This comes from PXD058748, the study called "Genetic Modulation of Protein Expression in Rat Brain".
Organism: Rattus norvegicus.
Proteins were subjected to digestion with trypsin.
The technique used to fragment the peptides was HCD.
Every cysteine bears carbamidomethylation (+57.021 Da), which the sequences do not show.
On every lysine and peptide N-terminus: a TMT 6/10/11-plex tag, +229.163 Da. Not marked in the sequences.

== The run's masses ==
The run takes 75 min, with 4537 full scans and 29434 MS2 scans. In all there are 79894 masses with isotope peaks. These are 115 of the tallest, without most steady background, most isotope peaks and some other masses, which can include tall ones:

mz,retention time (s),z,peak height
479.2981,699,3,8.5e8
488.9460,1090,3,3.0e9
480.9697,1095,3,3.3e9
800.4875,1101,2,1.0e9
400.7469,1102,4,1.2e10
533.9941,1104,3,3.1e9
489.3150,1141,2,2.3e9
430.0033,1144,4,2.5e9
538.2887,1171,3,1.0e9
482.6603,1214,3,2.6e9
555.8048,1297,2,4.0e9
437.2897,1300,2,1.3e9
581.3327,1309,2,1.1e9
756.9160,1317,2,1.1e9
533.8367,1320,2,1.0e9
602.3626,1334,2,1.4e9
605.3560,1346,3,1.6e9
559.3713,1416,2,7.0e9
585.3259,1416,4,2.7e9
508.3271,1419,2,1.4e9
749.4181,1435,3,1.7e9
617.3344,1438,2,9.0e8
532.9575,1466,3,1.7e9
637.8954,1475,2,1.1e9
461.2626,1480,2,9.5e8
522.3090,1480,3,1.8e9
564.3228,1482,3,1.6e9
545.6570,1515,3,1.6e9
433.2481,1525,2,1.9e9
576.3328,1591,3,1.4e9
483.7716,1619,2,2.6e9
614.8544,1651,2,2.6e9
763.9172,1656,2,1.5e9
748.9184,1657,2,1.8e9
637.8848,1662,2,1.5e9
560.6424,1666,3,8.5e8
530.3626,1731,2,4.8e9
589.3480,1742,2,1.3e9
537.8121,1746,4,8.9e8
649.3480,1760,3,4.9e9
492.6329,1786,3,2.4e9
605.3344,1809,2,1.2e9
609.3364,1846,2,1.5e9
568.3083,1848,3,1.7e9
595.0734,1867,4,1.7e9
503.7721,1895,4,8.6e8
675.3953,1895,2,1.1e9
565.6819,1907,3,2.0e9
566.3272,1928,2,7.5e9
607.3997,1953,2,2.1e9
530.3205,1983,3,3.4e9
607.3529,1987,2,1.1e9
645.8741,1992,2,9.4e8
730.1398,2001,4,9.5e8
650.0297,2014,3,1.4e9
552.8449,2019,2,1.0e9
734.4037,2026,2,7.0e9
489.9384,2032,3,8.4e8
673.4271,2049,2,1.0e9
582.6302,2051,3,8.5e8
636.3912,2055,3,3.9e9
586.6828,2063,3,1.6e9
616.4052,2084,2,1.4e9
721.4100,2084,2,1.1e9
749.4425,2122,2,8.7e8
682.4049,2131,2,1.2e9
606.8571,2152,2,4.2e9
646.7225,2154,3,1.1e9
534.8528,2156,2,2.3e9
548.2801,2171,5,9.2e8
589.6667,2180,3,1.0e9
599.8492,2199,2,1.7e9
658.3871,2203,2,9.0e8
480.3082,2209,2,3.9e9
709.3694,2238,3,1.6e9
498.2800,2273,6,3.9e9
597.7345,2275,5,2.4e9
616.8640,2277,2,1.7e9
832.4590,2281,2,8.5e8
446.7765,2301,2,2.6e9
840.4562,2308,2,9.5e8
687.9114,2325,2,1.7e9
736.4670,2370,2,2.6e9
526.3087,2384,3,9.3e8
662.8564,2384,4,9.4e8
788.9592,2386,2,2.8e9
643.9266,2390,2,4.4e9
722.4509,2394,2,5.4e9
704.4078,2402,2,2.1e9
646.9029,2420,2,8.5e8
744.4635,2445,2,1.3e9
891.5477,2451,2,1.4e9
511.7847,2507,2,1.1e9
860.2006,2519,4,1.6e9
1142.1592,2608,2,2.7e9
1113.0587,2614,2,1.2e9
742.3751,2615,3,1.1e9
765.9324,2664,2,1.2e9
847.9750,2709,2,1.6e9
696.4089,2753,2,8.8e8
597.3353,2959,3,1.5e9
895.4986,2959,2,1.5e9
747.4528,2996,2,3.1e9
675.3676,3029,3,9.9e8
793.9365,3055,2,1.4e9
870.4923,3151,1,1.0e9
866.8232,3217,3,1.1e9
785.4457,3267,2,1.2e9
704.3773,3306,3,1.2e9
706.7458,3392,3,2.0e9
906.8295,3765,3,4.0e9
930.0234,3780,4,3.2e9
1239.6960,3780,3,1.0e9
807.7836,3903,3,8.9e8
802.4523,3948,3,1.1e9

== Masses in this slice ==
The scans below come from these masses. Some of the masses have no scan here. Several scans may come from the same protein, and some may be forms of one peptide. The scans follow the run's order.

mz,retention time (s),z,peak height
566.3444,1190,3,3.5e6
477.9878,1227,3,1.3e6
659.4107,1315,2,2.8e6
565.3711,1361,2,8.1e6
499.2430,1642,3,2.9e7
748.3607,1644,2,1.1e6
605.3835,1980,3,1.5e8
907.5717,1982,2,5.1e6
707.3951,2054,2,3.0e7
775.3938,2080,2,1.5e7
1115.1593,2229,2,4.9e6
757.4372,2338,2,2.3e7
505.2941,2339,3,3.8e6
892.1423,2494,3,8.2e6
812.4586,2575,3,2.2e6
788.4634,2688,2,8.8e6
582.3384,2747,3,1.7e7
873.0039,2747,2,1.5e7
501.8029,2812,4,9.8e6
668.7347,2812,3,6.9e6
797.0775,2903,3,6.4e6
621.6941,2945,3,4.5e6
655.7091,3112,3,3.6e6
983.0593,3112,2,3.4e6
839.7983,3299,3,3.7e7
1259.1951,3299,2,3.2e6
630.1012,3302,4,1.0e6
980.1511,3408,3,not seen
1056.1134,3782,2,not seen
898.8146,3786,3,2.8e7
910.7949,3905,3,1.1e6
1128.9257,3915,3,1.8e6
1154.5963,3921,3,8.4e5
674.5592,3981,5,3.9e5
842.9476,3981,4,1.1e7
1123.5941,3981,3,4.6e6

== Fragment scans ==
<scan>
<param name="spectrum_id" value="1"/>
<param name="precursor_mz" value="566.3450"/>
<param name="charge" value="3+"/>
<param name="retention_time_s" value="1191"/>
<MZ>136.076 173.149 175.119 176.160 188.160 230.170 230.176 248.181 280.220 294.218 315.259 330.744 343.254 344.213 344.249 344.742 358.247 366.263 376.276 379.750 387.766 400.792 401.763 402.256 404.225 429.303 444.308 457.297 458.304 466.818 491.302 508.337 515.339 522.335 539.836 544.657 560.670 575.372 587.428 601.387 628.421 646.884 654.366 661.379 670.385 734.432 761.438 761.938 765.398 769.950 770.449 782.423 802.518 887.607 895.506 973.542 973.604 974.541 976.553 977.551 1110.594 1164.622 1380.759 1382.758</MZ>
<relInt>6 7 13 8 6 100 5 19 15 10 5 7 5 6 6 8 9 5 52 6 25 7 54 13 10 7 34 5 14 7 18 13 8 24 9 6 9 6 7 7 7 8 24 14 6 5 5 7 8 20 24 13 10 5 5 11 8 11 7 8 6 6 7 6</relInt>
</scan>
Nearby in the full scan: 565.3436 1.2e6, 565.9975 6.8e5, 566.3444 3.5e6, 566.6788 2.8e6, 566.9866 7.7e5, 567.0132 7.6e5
Fragment matches:
376.276 y1 +K
491.302 y2 +D
654.366 y3 +Y
782.423 y4 +Q
895.506 y5 +I
1110.594 y7 +TN
587.428 b1 +K
294.218 b1^2+
344.742 b2^2+ +T
802.518 b3 +N
401.763 b3^2+
458.304 b4^2+ +I
522.335 b5^2+ +Q
661.379 b7^2+ +YD
765.398 y4-17
560.670 prec-17^3+
136.076 imm Y
230.170 intact tag
Top hit: KTNIQYDK
Match confidence: 99%
Source protein: Anoctamin (Ano3, F1M0A0)

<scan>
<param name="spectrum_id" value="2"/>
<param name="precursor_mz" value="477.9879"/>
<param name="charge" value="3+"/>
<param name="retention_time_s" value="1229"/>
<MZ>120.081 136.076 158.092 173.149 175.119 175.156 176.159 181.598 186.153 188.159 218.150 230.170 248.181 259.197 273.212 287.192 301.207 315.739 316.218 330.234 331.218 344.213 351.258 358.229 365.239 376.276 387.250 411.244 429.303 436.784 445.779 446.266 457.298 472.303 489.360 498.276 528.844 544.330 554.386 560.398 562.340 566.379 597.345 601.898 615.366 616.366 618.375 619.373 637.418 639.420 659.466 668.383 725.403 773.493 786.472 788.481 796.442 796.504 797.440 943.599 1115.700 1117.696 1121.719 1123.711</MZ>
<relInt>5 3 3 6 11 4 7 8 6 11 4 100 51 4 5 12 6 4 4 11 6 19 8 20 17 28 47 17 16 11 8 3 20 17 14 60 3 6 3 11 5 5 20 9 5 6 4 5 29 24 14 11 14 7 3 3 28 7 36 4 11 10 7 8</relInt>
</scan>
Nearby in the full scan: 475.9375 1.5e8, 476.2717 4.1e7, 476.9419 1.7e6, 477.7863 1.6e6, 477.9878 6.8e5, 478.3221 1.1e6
Fragment matches:
376.276 y1 +K
489.360 y2 +I
560.398 y3 +A
659.466 y4 +V
330.234 y4^2+
566.379 y6^2+ +KD
301.207 b1 +A
773.493 b3 +KD
387.250 b3^2+
436.784 b4^2+ +V
943.599 b5 +A
472.303 b5^2+
528.844 b6^2+ +I
273.212 a1
230.170 intact tag
Top hit: AKDVAIK
Match confidence: 99%
Source protein: Mitogen-activated protein kinase kinase kinase 7 (Map3k7, P0C8E4)

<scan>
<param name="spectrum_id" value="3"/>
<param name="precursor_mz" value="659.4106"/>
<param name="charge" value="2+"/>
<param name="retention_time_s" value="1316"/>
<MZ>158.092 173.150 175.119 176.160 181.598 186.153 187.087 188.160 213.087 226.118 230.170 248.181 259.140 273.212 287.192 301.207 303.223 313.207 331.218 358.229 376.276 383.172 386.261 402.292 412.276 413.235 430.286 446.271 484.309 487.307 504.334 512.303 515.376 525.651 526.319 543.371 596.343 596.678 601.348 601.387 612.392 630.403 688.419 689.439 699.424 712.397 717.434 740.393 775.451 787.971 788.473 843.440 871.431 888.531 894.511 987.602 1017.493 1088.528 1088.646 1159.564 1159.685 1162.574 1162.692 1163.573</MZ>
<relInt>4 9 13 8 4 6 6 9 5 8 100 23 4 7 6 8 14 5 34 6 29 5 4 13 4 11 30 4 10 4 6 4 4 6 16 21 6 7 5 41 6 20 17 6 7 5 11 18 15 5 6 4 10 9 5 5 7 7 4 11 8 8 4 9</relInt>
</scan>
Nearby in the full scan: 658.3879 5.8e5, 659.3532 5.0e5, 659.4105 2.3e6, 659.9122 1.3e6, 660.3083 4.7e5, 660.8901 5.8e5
Fragment matches:
376.276 y1 +K
504.334 y2 +Q
601.387 y3 +P
688.419 y4 +S
775.451 y5 +S
888.531 y6 +L
987.602 y7 +V
331.218 b1 +T
430.286 b2 +V
543.371 b3 +L
630.403 b4 +S
717.434 b5 +S
487.307 y2-17
412.276 b2-18
612.392 b4-18
699.424 b5-18
303.223 a1
402.292 a2
515.376 a3
689.439 a5
226.118 int PQ
230.170 intact tag
Top hit: TVLSSPQK
Match confidence: 99%
Source protein: S-adenosylmethionine decarboxylase proenzyme (Amd1, P17708)

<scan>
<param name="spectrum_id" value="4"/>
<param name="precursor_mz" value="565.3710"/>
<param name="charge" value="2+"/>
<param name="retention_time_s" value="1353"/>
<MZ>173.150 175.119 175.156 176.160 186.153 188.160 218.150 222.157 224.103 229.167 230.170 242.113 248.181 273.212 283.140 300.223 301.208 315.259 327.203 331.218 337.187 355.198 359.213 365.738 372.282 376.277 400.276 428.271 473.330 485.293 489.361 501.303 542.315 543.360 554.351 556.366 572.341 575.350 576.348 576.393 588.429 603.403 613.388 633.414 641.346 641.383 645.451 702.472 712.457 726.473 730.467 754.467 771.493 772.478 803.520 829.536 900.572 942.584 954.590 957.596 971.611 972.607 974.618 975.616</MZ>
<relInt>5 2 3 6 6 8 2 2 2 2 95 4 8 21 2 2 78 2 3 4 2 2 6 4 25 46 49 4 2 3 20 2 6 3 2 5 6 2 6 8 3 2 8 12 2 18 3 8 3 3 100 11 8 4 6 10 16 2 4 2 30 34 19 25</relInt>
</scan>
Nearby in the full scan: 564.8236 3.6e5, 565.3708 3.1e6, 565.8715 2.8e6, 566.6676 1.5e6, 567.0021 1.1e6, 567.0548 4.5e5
Fragment matches:
376.277 y1 +K
489.361 y2 +I
576.393 y3 +S
633.414 y4 +G
730.467 y5 +P
365.738 y5^2+
829.536 y6 +V
301.208 b1 +A
400.276 b2 +V
554.351 b4 +PG
641.383 b5 +S
754.467 b6 +I
712.457 y5-18
273.212 a1
372.282 a2
613.388 a5
726.473 a6
556.366 prec-18^2+
224.103 int PGS-18
242.113 int PGS
355.198 int PGSI
230.170 intact tag
Top hit: AVPGSIK
Match confidence: 99%
Source protein: Sphingomyelin phosphodiesterase 3 (Smpd3, O35049)

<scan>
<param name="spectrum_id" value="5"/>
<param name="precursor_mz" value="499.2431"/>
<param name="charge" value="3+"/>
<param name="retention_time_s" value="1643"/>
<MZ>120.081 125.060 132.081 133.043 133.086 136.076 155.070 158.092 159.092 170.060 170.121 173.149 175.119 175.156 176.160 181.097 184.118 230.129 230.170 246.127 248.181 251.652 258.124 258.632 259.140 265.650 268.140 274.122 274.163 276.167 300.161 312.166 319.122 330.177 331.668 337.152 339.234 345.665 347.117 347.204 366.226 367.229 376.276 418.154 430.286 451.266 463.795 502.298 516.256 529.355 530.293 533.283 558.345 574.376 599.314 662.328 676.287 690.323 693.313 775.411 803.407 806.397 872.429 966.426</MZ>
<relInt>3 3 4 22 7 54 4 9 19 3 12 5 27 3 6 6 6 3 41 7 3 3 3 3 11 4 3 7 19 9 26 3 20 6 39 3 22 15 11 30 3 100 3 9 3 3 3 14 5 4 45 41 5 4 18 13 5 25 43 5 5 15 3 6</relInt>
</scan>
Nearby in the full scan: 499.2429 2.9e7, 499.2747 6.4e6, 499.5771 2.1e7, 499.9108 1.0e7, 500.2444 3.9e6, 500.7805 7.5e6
Fragment matches:
175.119 y1 +R
276.167 y2 +T
347.204 y3 +A
533.283 y4 +W
693.313 y5 +C
806.397 y6 +L
966.426 y7 +C
367.229 b1 +H
184.118 b1^2+
530.293 b2 +Y
265.650 b2^2+
690.323 b3 +C
345.665 b3^2+
803.407 b4 +L
158.092 y1-17
259.140 y2-17
330.177 y3-17
516.256 y4-17
258.632 y4-17^2+
676.287 y5-17
339.234 a1
502.298 a2
662.328 a3
775.411 a4
230.129 int WA-28
246.127 int CL-28
258.124 int WA
274.122 int CL
319.122 int CW-28
347.117 int CW
418.154 int CWA
133.043 imm C(cam)
136.076 imm Y
159.092 imm W
230.170 intact tag
Top hit: HYCLCWATR
Match confidence: 99%
Source protein: Leucine carboxyl methyltransferase 1 (Lcmt1, Q6P4Z6)

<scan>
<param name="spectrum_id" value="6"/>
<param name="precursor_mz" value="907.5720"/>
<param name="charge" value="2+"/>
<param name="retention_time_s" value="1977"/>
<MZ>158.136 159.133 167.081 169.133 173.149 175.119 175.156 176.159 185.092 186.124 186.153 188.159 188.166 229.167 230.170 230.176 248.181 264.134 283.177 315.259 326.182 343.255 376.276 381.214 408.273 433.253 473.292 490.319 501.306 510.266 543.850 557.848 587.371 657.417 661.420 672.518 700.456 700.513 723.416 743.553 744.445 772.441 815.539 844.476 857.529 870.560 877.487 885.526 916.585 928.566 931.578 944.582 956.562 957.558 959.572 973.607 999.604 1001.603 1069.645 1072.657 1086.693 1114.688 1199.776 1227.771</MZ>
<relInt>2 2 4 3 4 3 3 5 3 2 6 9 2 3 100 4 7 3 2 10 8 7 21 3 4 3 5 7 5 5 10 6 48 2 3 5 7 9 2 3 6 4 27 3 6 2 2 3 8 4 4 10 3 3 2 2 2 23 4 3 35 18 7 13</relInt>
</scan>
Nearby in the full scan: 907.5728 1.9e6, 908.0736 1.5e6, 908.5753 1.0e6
Fragment matches:
376.276 y1 +K
490.319 y2 +N
587.371 y3 +P
700.456 y4 +L
870.560 y6 +GL
999.604 y7 +E
343.255 b1 +L
700.513 b2 +K
815.539 b3 +D
944.582 b4 +E
1001.603 b5 +G
501.306 b5^2+
1114.688 b6 +L
557.848 b6^2+
1227.771 b7 +L
473.292 y2-17
315.259 a1
672.518 a2
916.585 a4
973.607 a5
1086.693 a6
1199.776 a7
230.170 intact tag
Top hit: LKDEGLLPNK
Match confidence: 99%
Source protein: Leucine carboxyl methyltransferase 1 (Lcmt1, Q6P4Z6)

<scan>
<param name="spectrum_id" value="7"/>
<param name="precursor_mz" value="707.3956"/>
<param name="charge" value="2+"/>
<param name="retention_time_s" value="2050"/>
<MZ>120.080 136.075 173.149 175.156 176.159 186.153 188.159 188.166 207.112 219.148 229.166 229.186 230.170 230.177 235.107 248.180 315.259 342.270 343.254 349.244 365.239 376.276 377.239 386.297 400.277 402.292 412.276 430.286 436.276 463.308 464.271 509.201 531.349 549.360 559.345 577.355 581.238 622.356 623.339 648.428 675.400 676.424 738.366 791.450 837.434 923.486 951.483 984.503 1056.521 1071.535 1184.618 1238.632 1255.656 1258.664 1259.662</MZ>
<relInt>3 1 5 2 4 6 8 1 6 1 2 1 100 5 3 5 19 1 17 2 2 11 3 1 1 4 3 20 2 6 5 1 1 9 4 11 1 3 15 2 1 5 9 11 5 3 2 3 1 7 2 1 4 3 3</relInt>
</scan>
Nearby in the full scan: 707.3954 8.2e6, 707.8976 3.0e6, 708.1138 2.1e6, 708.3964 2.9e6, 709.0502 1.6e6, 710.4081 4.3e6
Fragment matches:
376.276 y1 +K
463.308 y2 +S
623.339 y3 +C
738.366 y4 +D
837.434 y5 +V
984.503 y6 +F
1071.535 y7 +S
343.254 b1 +I
430.286 b2 +S
577.355 b3 +F
676.424 b4 +V
791.450 b5 +D
951.483 b6 +C
412.276 b2-18
559.345 b3-18
315.259 a1
402.292 a2
549.360 a3
648.428 a4
923.486 a6
207.112 int SF-28
235.107 int SF
120.080 imm F
230.170 intact tag
Top hit: ISFVDCSK
Match confidence: 99%
Source protein: Cystathionine gamma-lyase (Cth, P18757)

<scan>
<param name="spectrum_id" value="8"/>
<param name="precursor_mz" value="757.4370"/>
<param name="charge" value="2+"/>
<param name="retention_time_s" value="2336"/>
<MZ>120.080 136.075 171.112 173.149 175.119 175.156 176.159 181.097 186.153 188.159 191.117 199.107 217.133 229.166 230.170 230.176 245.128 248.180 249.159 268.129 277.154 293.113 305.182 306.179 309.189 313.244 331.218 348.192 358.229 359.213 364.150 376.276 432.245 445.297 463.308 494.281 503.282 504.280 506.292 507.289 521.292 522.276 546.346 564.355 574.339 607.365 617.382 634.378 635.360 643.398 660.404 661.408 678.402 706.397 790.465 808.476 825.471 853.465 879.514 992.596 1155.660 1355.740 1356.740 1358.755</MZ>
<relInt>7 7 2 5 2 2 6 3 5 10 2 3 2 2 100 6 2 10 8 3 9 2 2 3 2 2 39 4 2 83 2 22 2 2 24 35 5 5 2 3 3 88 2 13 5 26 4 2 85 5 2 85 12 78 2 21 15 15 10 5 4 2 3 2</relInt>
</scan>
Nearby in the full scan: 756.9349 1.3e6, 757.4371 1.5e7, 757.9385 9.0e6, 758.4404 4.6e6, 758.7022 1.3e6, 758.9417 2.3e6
Fragment matches:
376.276 y1 +K
463.308 y2 +S
564.355 y3 +T
661.408 y4 +P
808.476 y5 +F
879.514 y6 +A
992.596 y7 +L
1155.660 y8 +Y
359.213 b1 +E
522.276 b2 +Y
635.360 b3 +L
706.397 b4 +A
853.465 b5 +F
445.297 y2-18
546.346 y3-18
643.398 y4-18
790.465 y5-18
331.218 a1
494.281 a2
607.365 a3
678.402 a4
825.471 a5
171.112 int PT-28
181.097 int PT-18
199.107 int PT
217.133 int FP-28
245.128 int FP
249.159 int YL-28
277.154 int YL
348.192 int YLA
120.080 imm F
136.075 imm Y
230.170 intact tag
Top hit: EYLAFPTSK
Match confidence: 99%
Source protein: Sphingomyelin phosphodiesterase 3 (Smpd3, O35049)

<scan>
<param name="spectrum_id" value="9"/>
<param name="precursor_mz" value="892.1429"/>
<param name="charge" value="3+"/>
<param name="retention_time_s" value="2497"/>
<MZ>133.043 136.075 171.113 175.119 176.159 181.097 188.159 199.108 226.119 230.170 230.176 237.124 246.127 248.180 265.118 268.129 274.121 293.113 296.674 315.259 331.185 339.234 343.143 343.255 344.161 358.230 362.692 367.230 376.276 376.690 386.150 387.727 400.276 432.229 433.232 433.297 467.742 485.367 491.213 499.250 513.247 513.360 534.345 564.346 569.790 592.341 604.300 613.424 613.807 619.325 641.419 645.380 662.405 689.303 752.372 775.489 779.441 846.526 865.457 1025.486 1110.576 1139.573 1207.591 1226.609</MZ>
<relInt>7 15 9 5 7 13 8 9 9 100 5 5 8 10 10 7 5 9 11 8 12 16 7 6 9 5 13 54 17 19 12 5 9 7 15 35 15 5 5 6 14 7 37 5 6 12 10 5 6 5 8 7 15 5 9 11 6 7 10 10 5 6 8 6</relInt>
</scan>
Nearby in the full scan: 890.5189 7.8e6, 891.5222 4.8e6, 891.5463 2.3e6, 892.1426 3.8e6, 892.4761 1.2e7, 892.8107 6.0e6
Fragment matches:
376.276 y1 +K
433.297 y2 +G
534.345 y3 +T
662.405 y4 +Q
775.489 y5 +L
846.526 y6 +A
367.230 b1 +H
592.341 b3 +PQ
296.674 b3^2+
752.372 b4 +C
376.690 b4^2+
865.457 b5 +L
433.232 b5^2+
1025.486 b6 +C
513.247 b6^2+
569.790 b7^2+ +L
645.380 y4-17
1207.591 b8-18
604.300 b8-18^2+
339.234 a1
564.346 a3
171.113 int PT-28
181.097 int PT-18
199.108 int PT
226.119 int PQ
237.124 int TY-28
246.127 int CL-28
265.118 int TY
274.121 int CL
293.113 int YE
386.150 int PQC
491.213 int PTYE
133.043 imm C(cam)
136.075 imm Y
230.170 intact tag
Top hit: HPQCLCLSPTYELALQTGK
Match confidence: 99%
Source protein: RNA helicase (Ddx19b, A0A8I6GAE6)

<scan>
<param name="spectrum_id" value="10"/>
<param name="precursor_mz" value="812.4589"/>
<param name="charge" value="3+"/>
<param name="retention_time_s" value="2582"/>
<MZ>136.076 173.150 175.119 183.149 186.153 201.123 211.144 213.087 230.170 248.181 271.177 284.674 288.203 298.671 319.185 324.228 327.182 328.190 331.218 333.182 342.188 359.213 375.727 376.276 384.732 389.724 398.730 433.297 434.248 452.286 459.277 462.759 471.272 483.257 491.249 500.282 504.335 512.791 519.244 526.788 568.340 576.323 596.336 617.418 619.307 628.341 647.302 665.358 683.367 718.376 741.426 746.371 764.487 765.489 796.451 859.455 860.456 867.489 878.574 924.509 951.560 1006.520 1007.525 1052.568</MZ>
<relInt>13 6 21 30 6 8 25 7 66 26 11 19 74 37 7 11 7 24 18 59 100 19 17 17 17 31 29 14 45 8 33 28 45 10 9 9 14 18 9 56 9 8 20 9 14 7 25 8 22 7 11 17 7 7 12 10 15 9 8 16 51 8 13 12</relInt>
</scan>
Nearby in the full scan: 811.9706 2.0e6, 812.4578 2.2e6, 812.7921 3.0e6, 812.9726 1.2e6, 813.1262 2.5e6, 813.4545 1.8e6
Fragment matches:
175.119 y1 +R
288.203 y2 +L
500.282 y4 +PD
628.341 y5 +Q
741.426 y6 +I
951.560 y8 +PL
331.218 b1 +T
459.277 b2 +Q
596.336 b3 +H
298.671 b3^2+
683.367 b4 +S
342.188 b4^2+
796.451 b5 +L
398.730 b5^2+
867.489 b6 +A
434.248 b6^2+
924.509 b7 +G
462.759 b7^2+
1052.568 b8 +Q
526.788 b8^2+
576.323 b9^2+ +V
271.177 y2-17
483.257 y4-17
665.358 b4-18
333.182 b4-18^2+
389.724 b5-18^2+
568.340 a3
183.149 int PL-28
201.123 int SL
211.144 int PL
213.087 int PD
324.228 int PLI
452.286 int PLIQ
136.076 imm Y
230.170 intact tag
Top hit: TQHSLAGQVYAVPLIQPDLR
Match confidence: 99%
Source protein: WASH complex subunit 1 (Washc1, B2RYF7)

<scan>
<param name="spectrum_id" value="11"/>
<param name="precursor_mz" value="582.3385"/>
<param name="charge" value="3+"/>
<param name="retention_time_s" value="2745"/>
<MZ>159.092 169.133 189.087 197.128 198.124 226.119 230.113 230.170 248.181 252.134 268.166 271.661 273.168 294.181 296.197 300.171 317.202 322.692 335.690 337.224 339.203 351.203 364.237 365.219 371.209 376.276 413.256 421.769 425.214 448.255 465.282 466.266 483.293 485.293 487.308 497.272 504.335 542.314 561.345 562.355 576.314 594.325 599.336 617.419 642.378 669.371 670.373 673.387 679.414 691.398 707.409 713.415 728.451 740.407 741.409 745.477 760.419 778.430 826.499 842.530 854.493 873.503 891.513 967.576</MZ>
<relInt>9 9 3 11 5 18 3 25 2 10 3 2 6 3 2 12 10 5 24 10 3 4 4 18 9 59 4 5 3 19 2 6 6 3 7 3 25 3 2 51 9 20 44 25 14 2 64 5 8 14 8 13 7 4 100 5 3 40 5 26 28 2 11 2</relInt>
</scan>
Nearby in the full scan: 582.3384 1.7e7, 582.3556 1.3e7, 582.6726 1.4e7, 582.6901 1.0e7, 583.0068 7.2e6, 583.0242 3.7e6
Fragment matches:
376.276 y1 +K
562.355 y2 +W
691.398 y3 +E
778.430 y4 +S
891.513 y5 +L
317.202 b1 +S
485.293 b3 +PA
542.314 b4 +G
599.336 b5 +G
670.373 b6 +A
741.409 b7 +A
854.493 b8 +L
967.576 b9 +L
273.168 y2-17^2+
673.387 y3-18
760.419 y4-18
873.503 y5-18
642.378 a6
713.415 a7
826.499 a8
226.119 int PAG
425.214 int PAGGAA
159.092 imm W
230.170 intact tag
Top hit: SPAGGAALLSEWK
Match confidence: 99%
Source protein: Sphingomyelin phosphodiesterase 3 (Smpd3, O35049)

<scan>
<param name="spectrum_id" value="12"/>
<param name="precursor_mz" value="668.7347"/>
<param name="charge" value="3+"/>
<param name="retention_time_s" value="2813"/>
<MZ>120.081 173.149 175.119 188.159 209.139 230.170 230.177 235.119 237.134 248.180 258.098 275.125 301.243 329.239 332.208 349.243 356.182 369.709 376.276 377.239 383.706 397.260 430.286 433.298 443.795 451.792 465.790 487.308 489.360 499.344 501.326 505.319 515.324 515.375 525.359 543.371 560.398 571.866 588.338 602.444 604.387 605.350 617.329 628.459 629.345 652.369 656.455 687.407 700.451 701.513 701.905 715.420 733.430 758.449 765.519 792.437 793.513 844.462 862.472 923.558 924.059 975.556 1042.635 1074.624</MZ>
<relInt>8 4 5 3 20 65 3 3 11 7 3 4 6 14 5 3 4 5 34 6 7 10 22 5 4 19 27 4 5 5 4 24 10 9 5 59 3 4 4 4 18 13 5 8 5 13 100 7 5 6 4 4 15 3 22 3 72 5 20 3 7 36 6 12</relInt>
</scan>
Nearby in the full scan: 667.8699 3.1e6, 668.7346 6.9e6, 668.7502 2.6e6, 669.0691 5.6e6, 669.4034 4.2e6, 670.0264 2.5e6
Fragment matches:
376.276 y1 +K
505.319 y2 +E
604.387 y3 +V
733.430 y4 +E
862.472 y5 +E
975.556 y6 +L
1074.624 y7 +V
329.239 b1 +V
430.286 b2 +T
543.371 b3 +L
656.455 b4 +L
793.513 b5 +H
397.260 b5^2+
465.790 b6^2+ +H
515.324 b7^2+ +V
571.866 b8^2+ +L
487.308 y2-18
715.420 y4-18
844.462 y5-18
525.359 b3-18
301.243 a1
515.375 a3
628.459 a4
765.519 a5
209.139 int HV-28
237.134 int HV
275.125 int HH
230.170 intact tag
Top hit: VTLLHHVLEEVEK
Match confidence: 99%
Source protein: Inverted formin 2 (Inf2, A0ABK0LVR6)

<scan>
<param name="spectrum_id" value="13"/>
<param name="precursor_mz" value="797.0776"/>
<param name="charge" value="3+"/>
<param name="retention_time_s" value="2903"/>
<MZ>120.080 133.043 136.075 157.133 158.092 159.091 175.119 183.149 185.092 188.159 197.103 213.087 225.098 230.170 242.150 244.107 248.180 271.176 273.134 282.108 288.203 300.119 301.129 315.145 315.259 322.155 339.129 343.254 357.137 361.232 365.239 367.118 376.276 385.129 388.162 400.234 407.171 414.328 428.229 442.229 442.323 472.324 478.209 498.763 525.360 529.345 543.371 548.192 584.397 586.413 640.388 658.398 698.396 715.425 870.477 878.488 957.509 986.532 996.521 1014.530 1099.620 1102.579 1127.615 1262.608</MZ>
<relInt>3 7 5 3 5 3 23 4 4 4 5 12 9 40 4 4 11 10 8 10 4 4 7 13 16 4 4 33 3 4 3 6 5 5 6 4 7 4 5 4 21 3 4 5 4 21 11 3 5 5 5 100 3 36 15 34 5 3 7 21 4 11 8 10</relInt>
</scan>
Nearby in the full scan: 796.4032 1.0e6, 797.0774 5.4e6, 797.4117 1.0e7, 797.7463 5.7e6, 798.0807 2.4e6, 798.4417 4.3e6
Fragment matches:
175.119 y1 +R
288.203 y2 +I
472.324 y4 +AI
529.345 y5 +G
715.425 y6 +W
878.488 y7 +Y
1102.579 y9 +SH
1262.608 y10 +C
343.254 b1 +L
442.323 b2 +V
543.371 b3 +T
658.398 b4 +D
870.477 b6 +PD
957.509 b7 +S
1014.530 b8 +G
1127.615 b9 +L
158.092 y1-17
271.176 y2-17
698.396 y6-17
525.360 b3-18
640.388 b4-18
996.521 b8-18
315.259 a1
414.328 a2
986.532 a8
1099.620 a9
185.092 int DP-28
197.103 int SH-28
213.087 int DP
225.098 int SH
242.150 int GAI
244.107 int WG
273.134 int HY-28
282.108 int PDS-18
300.119 int PDS
301.129 int HY
315.145 int WGA
367.118 int CSH-18
385.129 int CSH
388.162 int SHY
407.171 int YWG
428.229 int WGAI
478.209 int YWGA
548.192 int CSHY
133.043 imm C(cam)
136.075 imm Y
159.091 imm W
230.170 intact tag
Top hit: LVTDPDSGLCSHYWGAIIR
Match confidence: 99%
Source protein: Afadin (Afdn, O35889)

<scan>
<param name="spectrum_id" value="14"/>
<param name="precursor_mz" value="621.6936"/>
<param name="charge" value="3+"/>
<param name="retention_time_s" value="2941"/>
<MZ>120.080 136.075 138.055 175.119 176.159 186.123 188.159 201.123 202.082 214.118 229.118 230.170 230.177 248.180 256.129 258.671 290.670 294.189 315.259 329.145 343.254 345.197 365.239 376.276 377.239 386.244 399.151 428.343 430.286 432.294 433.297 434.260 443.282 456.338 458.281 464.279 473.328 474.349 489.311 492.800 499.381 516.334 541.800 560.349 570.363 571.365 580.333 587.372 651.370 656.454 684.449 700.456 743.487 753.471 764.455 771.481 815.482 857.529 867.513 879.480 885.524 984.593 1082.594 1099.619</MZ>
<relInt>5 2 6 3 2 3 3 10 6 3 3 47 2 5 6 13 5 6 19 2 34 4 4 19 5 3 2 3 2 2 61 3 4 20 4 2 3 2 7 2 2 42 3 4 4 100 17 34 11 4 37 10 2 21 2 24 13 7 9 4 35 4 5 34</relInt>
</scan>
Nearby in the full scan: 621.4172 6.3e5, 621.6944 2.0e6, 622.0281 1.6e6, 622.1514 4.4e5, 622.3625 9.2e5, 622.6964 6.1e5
Fragment matches:
376.276 y1 +K
433.297 y2 +G
580.333 y3 +M(ox)
290.670 y3^2+
651.370 y4 +A
764.455 y5 +L
879.480 y6 +D
343.254 b1 +I
456.338 b2 +L
571.365 b3 +D
684.449 b4 +I
771.481 b5 +S
885.524 b6 +N
984.593 b7 +V
1099.619 b8 +D
516.334 y3-64
258.671 y3-64^2+
587.372 y4-64
700.456 y5-64
815.482 y6-64
753.471 b5-18
867.513 b6-18
1082.594 b8-17
315.259 a1
428.343 a2
656.454 a4
743.487 a5
857.529 a6
186.123 int NV-28
201.123 int IS
202.082 int SN
214.118 int NV
229.118 int LD
329.145 int NVD
230.170 intact tag
Top hit: ILDISNVDLAM(ox)GK
Match confidence: 99%
Source protein: Mitochondrial import inner membrane translocase subunit TIM44 (Timm44, O35094)

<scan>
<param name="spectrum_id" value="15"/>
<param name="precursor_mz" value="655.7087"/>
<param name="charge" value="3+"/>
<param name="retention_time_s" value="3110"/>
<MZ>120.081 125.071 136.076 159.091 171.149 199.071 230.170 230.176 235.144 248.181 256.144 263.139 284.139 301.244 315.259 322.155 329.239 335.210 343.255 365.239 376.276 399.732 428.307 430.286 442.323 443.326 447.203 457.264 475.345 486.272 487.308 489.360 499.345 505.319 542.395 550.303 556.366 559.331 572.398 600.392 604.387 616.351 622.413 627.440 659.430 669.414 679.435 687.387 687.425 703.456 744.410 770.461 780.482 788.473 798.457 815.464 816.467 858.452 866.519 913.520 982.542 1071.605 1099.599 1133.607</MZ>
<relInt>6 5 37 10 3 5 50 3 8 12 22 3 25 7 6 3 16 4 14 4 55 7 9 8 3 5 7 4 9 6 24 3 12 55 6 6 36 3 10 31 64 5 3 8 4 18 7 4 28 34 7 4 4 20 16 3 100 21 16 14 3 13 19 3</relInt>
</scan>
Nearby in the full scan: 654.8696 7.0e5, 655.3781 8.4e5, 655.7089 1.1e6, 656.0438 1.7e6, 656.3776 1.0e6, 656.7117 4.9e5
Fragment matches:
376.276 y1 +K
505.319 y2 +E
604.387 y3 +V
703.456 y4 +V
866.519 y5 +Y
343.255 b1 +I
430.286 b2 +S
487.308 b3 +G
600.392 b4 +L
687.425 b5 +S
816.467 b6 +E
913.520 b7 +P
1099.599 b8 +W
669.414 b5-18
798.457 b6-18
315.259 a1
572.398 a4
659.430 a5
788.473 a6
1071.605 a8
235.144 int YV-28
256.144 int PW-28
263.139 int YV
284.139 int PW
447.203 int PWY
136.076 imm Y
159.091 imm W
230.170 intact tag
Top hit: ISGLSEPWYVVEK
Match confidence: 99%
Source protein: Mitochondrial tRNA-specific 2-thiouridylase 1 (Trmu, B1WC37)

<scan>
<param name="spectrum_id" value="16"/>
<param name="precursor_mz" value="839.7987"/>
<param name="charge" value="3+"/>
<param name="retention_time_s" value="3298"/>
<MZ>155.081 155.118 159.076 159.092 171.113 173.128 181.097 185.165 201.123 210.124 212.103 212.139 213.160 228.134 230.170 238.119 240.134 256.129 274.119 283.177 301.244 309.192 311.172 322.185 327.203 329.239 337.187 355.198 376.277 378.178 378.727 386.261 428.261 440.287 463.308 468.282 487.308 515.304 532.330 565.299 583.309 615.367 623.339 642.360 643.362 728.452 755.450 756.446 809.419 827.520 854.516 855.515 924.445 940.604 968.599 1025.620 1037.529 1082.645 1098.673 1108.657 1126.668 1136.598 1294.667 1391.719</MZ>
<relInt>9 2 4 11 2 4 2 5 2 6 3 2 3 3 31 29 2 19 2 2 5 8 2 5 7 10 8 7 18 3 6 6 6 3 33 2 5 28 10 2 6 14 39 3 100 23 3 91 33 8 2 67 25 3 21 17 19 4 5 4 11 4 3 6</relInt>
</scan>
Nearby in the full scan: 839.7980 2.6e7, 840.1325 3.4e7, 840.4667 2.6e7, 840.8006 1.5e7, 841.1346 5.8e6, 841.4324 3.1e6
Fragment matches:
376.277 y1 +K
463.308 y2 +S
623.339 y3 +C
809.419 y4 +W
924.445 y5 +D
1037.529 y6 +L
1136.598 y7 +V
1294.667 y9 +GT
1391.719 y10 +P
329.239 b1 +V
386.261 b2 +G
515.304 b3 +E
643.362 b4 +Q
756.446 b5 +I
855.515 b6 +V
968.599 b7 +I
1025.620 b8 +G
1126.668 b9 +T
1108.657 b9-18
301.244 a1
487.308 a3
615.367 a4
728.452 a5
827.520 a6
940.604 a7
1098.673 a9
155.081 int PG
159.076 int GT
171.113 int IG
173.128 int TV-28
185.165 int IV-28
201.123 int TV
213.160 int IV
238.119 int GTP-18
256.129 int GTP
355.198 int PGTV
468.282 int PGTVL
583.309 int PGTVLD
159.092 imm W
230.170 intact tag
Top hit: VGEQIVIGTPGTVLDWCSK
Match confidence: 99%
Source protein: RNA helicase (Ddx19b, A0A8I6GAE6)

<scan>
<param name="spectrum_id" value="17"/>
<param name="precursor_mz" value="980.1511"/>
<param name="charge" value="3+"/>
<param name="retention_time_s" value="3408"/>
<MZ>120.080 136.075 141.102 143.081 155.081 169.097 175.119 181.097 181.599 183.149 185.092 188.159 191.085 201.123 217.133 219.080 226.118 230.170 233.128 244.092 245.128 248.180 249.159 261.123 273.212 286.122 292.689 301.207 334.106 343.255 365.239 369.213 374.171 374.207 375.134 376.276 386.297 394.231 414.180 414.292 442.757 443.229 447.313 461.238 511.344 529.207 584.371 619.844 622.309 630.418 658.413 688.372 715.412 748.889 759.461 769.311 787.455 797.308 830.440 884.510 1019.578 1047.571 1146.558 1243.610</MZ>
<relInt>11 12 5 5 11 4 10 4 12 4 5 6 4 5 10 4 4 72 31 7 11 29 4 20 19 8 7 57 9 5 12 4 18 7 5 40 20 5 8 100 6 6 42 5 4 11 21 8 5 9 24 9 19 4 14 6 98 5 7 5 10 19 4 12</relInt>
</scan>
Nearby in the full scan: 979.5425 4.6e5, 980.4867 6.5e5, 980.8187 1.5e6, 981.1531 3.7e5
Fragment matches:
376.276 y1 +K
447.313 y2 +A
584.371 y3 +H
292.689 y3^2+
715.412 y4 +M
830.440 y5 +D
1146.558 y8 +GMQ
1243.610 y9 +P
622.309 y9^2+
301.207 b1 +A
414.292 b2 +I
511.344 b3 +P
658.413 b4 +F
787.455 b5 +E
884.510 b6 +P
1047.571 b7 +Y
273.212 a1
386.297 a2
630.418 a4
759.461 a5
1019.578 a7
155.081 int PG
191.085 int SM-28
201.123 int IS
217.133 int PF-28
219.080 int SM
233.128 int PY-28
244.092 int QD
245.128 int PF
261.123 int PY
286.122 int MPG
334.106 int SMD
374.171 int PFE
374.207 int PYI
375.134 int MQD
414.180 int PGMQ
461.238 int PYIS
529.207 int PGMQD
120.080 imm F
136.075 imm Y
230.170 intact tag
Top hit: AIPFEPYISMDAMPGMQDMHAK
Match confidence: 99%
Source protein: NIPA-like domain containing 3 (Nipal3, A0A8I5YC77)

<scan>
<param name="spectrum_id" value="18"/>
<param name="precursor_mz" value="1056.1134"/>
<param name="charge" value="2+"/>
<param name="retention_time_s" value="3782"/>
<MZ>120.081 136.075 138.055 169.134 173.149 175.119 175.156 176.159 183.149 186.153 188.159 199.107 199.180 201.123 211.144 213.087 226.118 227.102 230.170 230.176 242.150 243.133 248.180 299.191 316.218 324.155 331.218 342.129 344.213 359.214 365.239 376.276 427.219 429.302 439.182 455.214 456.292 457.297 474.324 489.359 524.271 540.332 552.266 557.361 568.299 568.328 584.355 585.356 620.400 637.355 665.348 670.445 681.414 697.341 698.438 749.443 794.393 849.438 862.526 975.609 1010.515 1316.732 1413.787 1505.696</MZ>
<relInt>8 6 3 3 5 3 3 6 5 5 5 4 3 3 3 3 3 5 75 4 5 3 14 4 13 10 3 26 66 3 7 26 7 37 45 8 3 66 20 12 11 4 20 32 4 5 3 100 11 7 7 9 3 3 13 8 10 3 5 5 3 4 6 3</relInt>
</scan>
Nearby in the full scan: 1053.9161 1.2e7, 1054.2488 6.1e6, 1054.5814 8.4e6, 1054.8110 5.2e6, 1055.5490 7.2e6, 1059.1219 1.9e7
Fragment matches:
376.276 y1 +K
489.359 y2 +L
620.400 y3 +M
749.443 y4 +E
862.526 y5 +I
975.609 y6 +L
1316.732 y9 +PED
1413.787 y10 +P
344.213 b1 +N
457.297 b2 +L
585.356 b3 +Q
698.438 b4 +I
568.328 b3-17
681.414 b4-17
316.218 a1
429.302 a2
557.361 a3
670.445 a4
183.149 int IP-28
199.107 int PE-28
211.144 int IP
227.102 int PE
242.150 int LQ
243.133 int IE
324.155 int PPE
342.129 int PED
439.182 int PPED
455.214 int PEDL
552.266 int PPEDL
568.299 int PEDLI
665.348 int PPEDLI
697.341 int PEDLIE
230.170 intact tag
Top hit: NLQIPPEDLIEMLK
Match confidence: 99%
Source protein: Secretogranin-2 (Scg2, P10362)

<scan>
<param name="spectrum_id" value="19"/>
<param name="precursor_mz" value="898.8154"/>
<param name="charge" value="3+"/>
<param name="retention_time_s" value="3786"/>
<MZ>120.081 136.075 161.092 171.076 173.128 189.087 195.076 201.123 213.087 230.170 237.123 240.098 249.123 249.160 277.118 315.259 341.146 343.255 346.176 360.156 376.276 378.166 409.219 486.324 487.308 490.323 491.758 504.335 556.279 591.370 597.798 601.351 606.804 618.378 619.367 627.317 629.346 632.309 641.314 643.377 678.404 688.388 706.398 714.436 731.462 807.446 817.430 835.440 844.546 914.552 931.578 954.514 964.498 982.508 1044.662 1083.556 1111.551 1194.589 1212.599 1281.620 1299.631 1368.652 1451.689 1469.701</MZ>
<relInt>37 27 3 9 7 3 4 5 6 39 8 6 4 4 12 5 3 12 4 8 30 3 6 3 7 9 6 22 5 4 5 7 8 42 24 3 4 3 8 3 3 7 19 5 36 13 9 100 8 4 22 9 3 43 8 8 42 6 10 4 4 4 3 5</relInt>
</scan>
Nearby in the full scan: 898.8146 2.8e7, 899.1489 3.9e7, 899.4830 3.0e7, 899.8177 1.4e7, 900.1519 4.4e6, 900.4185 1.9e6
Fragment matches:
376.276 y1 +K
504.335 y2 +Q
618.378 y3 +N
731.462 y4 +L
844.546 y5 +I
931.578 y6 +S
1044.662 y7 +I
343.255 b1 +L
490.323 b2 +F
619.367 b3 +E
706.398 b4 +S
835.440 b5 +E
982.508 b6 +F
1111.551 b7 +E
1212.599 b8 +T
1299.631 b9 +S
486.324 y2-18
487.308 y2-17
714.436 y4-17
914.552 y6-17
601.351 b3-18
688.388 b4-18
817.430 b5-18
964.498 b6-18
1194.589 b8-18
1281.620 b9-18
1368.652 b10-18
1469.701 b11-18
315.259 a1
591.370 a3
678.404 a4
807.446 a5
954.514 a6
1083.556 a7
161.092 int TS-28
171.076 int TS-18
173.128 int IS-28
189.087 int TS
201.123 int IS
249.123 int FE-28
277.118 int FE
360.156 int FET-18
378.166 int FET
120.081 imm F
136.075 imm Y
230.170 intact tag
Top hit: LFESEFETSSTYISILNQK
Match confidence: 99%
Source protein: Dmx-like 2 (Dmxl2, F1M3W5)

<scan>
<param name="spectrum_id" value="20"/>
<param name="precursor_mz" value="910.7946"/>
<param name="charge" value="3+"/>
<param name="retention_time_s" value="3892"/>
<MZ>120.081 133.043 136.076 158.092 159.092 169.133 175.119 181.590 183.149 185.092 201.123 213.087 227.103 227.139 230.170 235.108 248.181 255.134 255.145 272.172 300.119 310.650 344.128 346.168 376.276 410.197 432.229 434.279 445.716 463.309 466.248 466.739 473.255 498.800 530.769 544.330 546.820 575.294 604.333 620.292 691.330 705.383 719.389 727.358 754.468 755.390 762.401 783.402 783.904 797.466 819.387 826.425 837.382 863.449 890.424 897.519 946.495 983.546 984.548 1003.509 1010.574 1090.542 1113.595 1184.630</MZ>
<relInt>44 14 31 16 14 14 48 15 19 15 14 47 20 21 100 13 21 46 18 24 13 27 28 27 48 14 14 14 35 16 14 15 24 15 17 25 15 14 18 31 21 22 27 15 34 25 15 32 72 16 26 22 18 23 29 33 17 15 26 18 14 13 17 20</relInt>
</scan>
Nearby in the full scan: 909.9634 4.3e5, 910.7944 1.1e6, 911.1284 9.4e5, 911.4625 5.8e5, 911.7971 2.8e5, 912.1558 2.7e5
Fragment matches:
175.119 y1 +R
897.519 y7
1113.595 y9 +TD
1184.630 y10 +A
473.255 b2 +EN
620.292 b3 +M(ox)
691.330 b4 +A
819.387 b5 +Q
890.424 b6 +A
1003.509 b7 +L
1090.542 b8 +S
158.092 y1-17
755.390 b5-64
826.425 b6-64
300.119 int SPD
344.128 int PDM
136.076 imm Y
230.170 intact tag
Top hit: ENM(ox)AQALSPDMLATDLAYYLVR
Match confidence: 99%
Source protein: Argininosuccinate lyase (Asl, P20673)

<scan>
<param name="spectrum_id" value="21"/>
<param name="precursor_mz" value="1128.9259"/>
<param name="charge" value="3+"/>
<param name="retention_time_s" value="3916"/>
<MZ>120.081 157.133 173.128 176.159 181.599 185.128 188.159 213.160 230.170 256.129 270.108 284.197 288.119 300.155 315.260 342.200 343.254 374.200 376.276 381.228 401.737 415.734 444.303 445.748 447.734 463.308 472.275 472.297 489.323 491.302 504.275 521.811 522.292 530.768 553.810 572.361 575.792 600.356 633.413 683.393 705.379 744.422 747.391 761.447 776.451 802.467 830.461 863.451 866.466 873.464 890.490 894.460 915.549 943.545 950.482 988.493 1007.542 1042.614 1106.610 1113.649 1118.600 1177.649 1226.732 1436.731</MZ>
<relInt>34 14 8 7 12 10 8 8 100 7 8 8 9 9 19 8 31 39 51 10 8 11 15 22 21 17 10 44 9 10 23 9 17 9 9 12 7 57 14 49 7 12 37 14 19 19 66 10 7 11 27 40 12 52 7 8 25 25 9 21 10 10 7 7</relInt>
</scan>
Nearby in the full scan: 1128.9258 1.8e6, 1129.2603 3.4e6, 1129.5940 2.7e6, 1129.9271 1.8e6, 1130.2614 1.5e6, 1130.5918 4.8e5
Fragment matches:
376.276 y1 +K
491.302 y2 +D
761.447 y4 +NR
381.228 y4^2+
890.490 y5 +E
445.748 y5^2+
1118.600 y7 +LD
343.254 b1 +L
472.297 b2 +E
600.356 b3 +Q
747.391 b4 +M(ox)
894.460 b5 +F
1007.542 b6 +L
1106.610 b7 +V
1177.649 b8 +A
744.422 y4-17
873.464 y5-17
988.493 y6-17
683.393 b4-64
830.461 b5-64
943.545 b6-64
1042.614 b7-64
1113.649 b8-64
1226.732 b9-64
315.260 a1
444.303 a2
572.361 a3
866.466 a5
157.133 int AL-28
185.128 int AL
213.160 int LV
270.108 int ADT-18
284.197 int LVA
288.119 int ADT
300.155 int LAD
120.081 imm F
230.170 intact tag
Top hit: LEQM(ox)FLVALADTVATTSTELDENRDK
Match confidence: 99%
Source protein: Dmx-like 2 (Dmxl2, F1M3W5)

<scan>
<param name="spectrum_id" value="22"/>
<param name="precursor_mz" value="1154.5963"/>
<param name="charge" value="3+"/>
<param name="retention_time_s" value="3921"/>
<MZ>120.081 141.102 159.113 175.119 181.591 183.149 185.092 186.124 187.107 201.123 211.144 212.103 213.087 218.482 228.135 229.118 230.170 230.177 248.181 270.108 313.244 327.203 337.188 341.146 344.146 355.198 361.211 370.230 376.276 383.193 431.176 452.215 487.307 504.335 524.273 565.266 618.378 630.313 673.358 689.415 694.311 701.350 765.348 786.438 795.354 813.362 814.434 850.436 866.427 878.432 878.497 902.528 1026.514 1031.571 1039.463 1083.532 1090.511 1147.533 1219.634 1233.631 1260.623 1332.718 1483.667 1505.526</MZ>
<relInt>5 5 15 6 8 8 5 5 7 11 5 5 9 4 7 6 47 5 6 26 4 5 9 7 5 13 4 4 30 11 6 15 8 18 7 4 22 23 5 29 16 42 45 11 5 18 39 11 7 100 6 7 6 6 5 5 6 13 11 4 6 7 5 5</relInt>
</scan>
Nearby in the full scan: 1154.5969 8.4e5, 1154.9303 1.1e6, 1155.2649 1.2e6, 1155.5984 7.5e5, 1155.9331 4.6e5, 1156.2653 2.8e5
Fragment matches:
376.276 y1 +K
504.335 y2 +Q
618.378 y3 +N
689.415 y4 +A
902.528 y6 +NV
1031.571 y7 +E
1219.634 y9 +GM
1332.718 y10 +L
565.266 b3 +GM(ox)M
694.311 b4 +E
765.348 b5 +A
878.432 b6 +L
1090.511 b8 +PD
1147.533 b9 +G
1260.623 b10 +L
487.307 y2-17
370.230 b2-64
630.313 b4-64
701.350 b5-64
814.434 b6-64
1026.514 b8-64
1083.532 b9-64
850.436 a6
159.113 int SV-28
183.149 int LP-28
185.092 int PD-28
187.107 int SV
201.123 int LS
211.144 int LP
213.087 int PD
228.135 int LN
229.118 int VE
270.108 int PDG
327.203 int LNV
344.146 int VED
383.193 int LPDG
431.176 int SVED
230.170 intact tag
Top hit: GM(ox)MEALPDGLSVEDILNVLGMENVANQK
Match confidence: 50%
Other candidates: GMM(ox)EALPDGLSVEDILNVLGMENVANQK [50%]
Source protein: Secretogranin-2 (Scg2, P10362)

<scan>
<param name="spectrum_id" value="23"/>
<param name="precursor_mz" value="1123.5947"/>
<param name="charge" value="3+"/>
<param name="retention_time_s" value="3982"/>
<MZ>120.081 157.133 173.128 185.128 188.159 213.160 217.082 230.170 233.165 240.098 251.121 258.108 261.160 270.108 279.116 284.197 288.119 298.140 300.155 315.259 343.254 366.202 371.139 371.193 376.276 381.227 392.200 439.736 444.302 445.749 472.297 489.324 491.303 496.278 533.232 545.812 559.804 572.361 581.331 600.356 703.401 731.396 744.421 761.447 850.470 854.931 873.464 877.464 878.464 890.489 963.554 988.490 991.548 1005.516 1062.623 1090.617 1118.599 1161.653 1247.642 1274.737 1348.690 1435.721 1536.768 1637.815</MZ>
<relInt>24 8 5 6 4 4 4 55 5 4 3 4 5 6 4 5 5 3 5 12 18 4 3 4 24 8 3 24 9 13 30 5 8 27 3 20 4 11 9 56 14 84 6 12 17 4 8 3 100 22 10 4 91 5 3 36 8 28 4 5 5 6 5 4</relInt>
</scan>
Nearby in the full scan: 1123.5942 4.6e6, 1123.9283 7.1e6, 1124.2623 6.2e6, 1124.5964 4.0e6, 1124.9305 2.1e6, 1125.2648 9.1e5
Relative to scan 21, the neutral mass is about 15.99 Da lighter. Recurring here: scan 21's b3, y1, y2, y4, y4^2+, y5, y5^2+ and y7. Shifted by that mass: scan 21's b4 to 731.396, b5 to 878.464, b6 to 991.548, b7 to 1090.617, b8 to 1161.653.
Fragment matches:
376.276 y1 +K
491.303 y2 +D
761.447 y4 +NR
381.227 y4^2+
890.489 y5 +E
445.749 y5^2+
1005.516 y6 +D
1118.599 y7 +L
559.804 y7^2+
1247.642 y8 +E
1348.690 y9 +T
1435.721 y10 +S
1536.768 y11 +T
1637.815 y12 +T
854.931 y13^2+ +A
343.254 b1 +L
472.297 b2 +E
600.356 b3 +Q
731.396 b4 +M
878.464 b5 +F
991.548 b6 +L
1090.617 b7 +V
1161.653 b8 +A
1274.737 b9 +L
744.421 y4-17
873.464 y5-17
988.490 y6-17
315.259 a1
444.302 a2
572.361 a3
703.401 a4
850.470 a5
963.554 a6
1062.623 a7
157.133 int AL-28
185.128 int AL
213.160 int LV
217.082 int DT
233.165 int FL-28
240.098 int EQ-18
251.121 int MF-28
258.108 int EQ
261.160 int FL
270.108 int ADT-18
279.116 int MF
284.197 int LVA
288.119 int ADT
300.155 int LAD
371.193 int ALAD
392.200 int MFL
120.081 imm F
230.170 intact tag
Top hit: LEQMFLVALADTVATTSTELDENRDK
Match confidence: 99%
Source protein: Dmx-like 2 (Dmxl2, F1M3W5)

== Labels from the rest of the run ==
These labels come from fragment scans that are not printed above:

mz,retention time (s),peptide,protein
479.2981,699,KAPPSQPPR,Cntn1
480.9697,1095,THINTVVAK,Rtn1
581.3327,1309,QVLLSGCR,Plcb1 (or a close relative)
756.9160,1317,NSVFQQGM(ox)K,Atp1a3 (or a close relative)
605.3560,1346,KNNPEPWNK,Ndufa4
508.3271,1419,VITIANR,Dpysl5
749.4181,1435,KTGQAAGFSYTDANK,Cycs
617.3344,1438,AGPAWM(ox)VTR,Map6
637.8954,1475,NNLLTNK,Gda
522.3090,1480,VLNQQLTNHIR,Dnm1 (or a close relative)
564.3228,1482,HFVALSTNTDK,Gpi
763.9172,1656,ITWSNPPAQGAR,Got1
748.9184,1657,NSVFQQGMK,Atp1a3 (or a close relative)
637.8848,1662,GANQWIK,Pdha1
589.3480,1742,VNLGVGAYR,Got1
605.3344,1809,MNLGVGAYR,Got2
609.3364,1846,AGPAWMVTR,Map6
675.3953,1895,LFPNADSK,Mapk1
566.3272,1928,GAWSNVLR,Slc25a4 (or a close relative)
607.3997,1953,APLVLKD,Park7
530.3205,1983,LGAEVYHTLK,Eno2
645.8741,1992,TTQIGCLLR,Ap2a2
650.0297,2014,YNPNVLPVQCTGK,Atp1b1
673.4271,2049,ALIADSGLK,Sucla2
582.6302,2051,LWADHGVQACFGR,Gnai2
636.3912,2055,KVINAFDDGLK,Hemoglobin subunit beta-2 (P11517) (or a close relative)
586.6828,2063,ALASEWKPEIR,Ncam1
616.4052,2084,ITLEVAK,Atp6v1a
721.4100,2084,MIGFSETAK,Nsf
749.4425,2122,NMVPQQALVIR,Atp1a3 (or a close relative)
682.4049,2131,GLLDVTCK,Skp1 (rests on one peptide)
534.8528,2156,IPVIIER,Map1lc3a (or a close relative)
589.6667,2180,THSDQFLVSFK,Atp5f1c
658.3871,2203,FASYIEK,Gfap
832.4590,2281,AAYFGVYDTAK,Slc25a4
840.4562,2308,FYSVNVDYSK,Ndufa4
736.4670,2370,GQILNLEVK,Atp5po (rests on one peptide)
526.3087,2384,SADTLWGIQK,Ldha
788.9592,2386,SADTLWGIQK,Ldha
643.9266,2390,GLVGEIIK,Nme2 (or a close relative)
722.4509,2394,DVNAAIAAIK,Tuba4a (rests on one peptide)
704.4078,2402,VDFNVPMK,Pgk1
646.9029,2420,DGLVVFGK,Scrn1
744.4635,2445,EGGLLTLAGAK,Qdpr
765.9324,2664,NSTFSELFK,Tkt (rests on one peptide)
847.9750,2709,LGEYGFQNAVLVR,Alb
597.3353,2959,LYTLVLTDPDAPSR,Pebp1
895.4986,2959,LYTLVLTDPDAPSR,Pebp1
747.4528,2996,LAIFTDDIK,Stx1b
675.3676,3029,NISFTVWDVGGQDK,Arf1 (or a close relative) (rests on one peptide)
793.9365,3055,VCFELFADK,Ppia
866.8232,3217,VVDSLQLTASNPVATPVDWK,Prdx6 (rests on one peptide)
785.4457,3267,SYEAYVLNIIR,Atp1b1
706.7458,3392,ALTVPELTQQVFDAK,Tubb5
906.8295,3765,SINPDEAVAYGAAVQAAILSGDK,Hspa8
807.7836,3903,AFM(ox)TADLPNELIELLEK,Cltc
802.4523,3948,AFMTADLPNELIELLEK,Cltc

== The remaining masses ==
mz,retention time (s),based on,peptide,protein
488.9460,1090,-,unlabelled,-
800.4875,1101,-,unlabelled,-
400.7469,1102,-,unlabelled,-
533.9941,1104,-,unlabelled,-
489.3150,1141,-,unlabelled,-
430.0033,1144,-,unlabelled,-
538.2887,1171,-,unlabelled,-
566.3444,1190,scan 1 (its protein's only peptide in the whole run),KTNIQYDK,Ano3 (rests on one peptide)
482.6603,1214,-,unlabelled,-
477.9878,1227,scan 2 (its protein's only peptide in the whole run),AKDVAIK,Map3k7 (rests on one peptide)
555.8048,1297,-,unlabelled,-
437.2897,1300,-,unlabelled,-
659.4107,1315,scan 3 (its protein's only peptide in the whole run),TVLSSPQK,Amd1 (rests on one peptide)
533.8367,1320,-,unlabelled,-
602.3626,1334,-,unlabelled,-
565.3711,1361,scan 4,AVPGSIK,Smpd3
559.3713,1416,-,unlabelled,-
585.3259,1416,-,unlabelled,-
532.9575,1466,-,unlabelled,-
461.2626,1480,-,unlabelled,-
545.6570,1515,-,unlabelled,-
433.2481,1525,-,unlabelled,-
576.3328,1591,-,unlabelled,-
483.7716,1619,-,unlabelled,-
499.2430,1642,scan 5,HYCLCWATR,Lcmt1
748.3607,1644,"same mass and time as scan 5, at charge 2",HYCLCWATR,Lcmt1
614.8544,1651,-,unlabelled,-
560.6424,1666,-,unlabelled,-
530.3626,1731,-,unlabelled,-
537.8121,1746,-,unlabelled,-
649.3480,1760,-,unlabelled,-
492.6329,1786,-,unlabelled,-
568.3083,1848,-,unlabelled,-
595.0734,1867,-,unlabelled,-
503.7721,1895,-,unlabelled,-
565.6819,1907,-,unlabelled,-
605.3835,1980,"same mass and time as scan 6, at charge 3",LKDEGLLPNK,Lcmt1
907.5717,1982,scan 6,LKDEGLLPNK,Lcmt1
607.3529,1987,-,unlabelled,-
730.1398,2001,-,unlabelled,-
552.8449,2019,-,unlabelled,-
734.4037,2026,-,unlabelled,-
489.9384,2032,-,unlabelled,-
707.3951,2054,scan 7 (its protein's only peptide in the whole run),ISFVDCSK,Cth (rests on one peptide)
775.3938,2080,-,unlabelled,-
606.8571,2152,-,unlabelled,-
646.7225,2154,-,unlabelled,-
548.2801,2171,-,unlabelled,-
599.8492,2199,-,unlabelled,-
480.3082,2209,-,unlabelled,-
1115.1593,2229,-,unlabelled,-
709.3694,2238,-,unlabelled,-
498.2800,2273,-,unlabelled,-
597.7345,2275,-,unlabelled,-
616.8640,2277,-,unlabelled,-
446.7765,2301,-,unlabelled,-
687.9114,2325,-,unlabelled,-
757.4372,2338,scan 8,EYLAFPTSK,Smpd3
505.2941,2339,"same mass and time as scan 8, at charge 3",EYLAFPTSK,Smpd3
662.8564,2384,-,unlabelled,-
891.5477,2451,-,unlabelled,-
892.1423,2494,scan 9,HPQCLCLSPTYELALQTGK,Ddx19b
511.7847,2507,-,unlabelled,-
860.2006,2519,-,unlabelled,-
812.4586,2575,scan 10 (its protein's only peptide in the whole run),TQHSLAGQVYAVPLIQPDLR,Washc1 (rests on one peptide)
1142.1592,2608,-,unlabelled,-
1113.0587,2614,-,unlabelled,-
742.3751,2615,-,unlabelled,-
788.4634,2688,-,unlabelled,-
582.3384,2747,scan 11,SPAGGAALLSEWK,Smpd3
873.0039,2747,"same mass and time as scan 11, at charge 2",SPAGGAALLSEWK,Smpd3
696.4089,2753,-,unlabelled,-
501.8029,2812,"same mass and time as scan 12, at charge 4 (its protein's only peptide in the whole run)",VTLLHHVLEEVEK,Inf2 (rests on one peptide)
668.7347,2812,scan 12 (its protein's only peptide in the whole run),VTLLHHVLEEVEK,Inf2 (rests on one peptide)
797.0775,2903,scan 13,LVTDPDSGLCSHYWGAIIR,Afdn
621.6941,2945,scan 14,ILDISNVDLAM(ox)GK,Timm44
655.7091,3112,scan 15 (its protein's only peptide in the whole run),ISGLSEPWYVVEK,Trmu (rests on one peptide)
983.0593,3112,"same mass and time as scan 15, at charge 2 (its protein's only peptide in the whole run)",ISGLSEPWYVVEK,Trmu (rests on one peptide)
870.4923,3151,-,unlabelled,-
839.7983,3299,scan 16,VGEQIVIGTPGTVLDWCSK,Ddx19b
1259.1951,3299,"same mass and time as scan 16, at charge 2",VGEQIVIGTPGTVLDWCSK,Ddx19b
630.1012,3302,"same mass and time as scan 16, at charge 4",VGEQIVIGTPGTVLDWCSK,Ddx19b
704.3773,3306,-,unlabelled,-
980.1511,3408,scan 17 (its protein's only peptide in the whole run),AIPFEPYISMDAMPGMQDMHAK,Nipal3 (rests on one peptide)
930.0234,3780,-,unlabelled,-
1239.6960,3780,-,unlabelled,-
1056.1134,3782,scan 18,NLQIPPEDLIEMLK,Scg2
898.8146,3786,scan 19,LFESEFETSSTYISILNQK,Dmxl2
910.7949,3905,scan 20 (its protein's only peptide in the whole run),ENM(ox)AQALSPDMLATDLAYYLVR,Asl (rests on one peptide)
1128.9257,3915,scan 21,LEQM(ox)FLVALADTVATTSTELDENRDK,Dmxl2
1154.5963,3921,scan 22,GM(ox)MEALPDGLSVEDILNVLGMENVANQK (site uncertain),Scg2
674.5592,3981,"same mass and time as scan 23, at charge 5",LEQMFLVALADTVATTSTELDENRDK,Dmxl2
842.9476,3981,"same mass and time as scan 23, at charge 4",LEQMFLVALADTVATTSTELDENRDK,Dmxl2
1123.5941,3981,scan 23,LEQMFLVALADTVATTSTELDENRDK,Dmxl2

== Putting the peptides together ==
- Scans 4, 8 and 11: 3 peptides of Sphingomyelin phosphodiesterase 3 (Smpd3, O35049). These scans cover residues 104-116, 198-204 and 578-586 of its 655 residues.
- Scans 5 and 6: 2 peptides of Leucine carboxyl methyltransferase 1 (Lcmt1, Q6P4Z6). These scans cover residues 106-115 and 312-320 of its 332 residues.
- Scans 9 and 16: 2 peptides of RNA helicase (Ddx19b, A0A8I6GAE6). These scans cover residues 175-193 and 222-240 of its 492 residues.
- Scans 18 and 22: 2 peptides of Secretogranin-2 (Scg2, P10362). These scans cover residues 359-372 and 424-451 of its 619 residues.
- Scans 19, 21 and 23: 2 peptides of Dmx-like 2 (Dmxl2, F1M3W5). These scans cover residues 1530-1555 and 1758-1776 of its 3056 residues.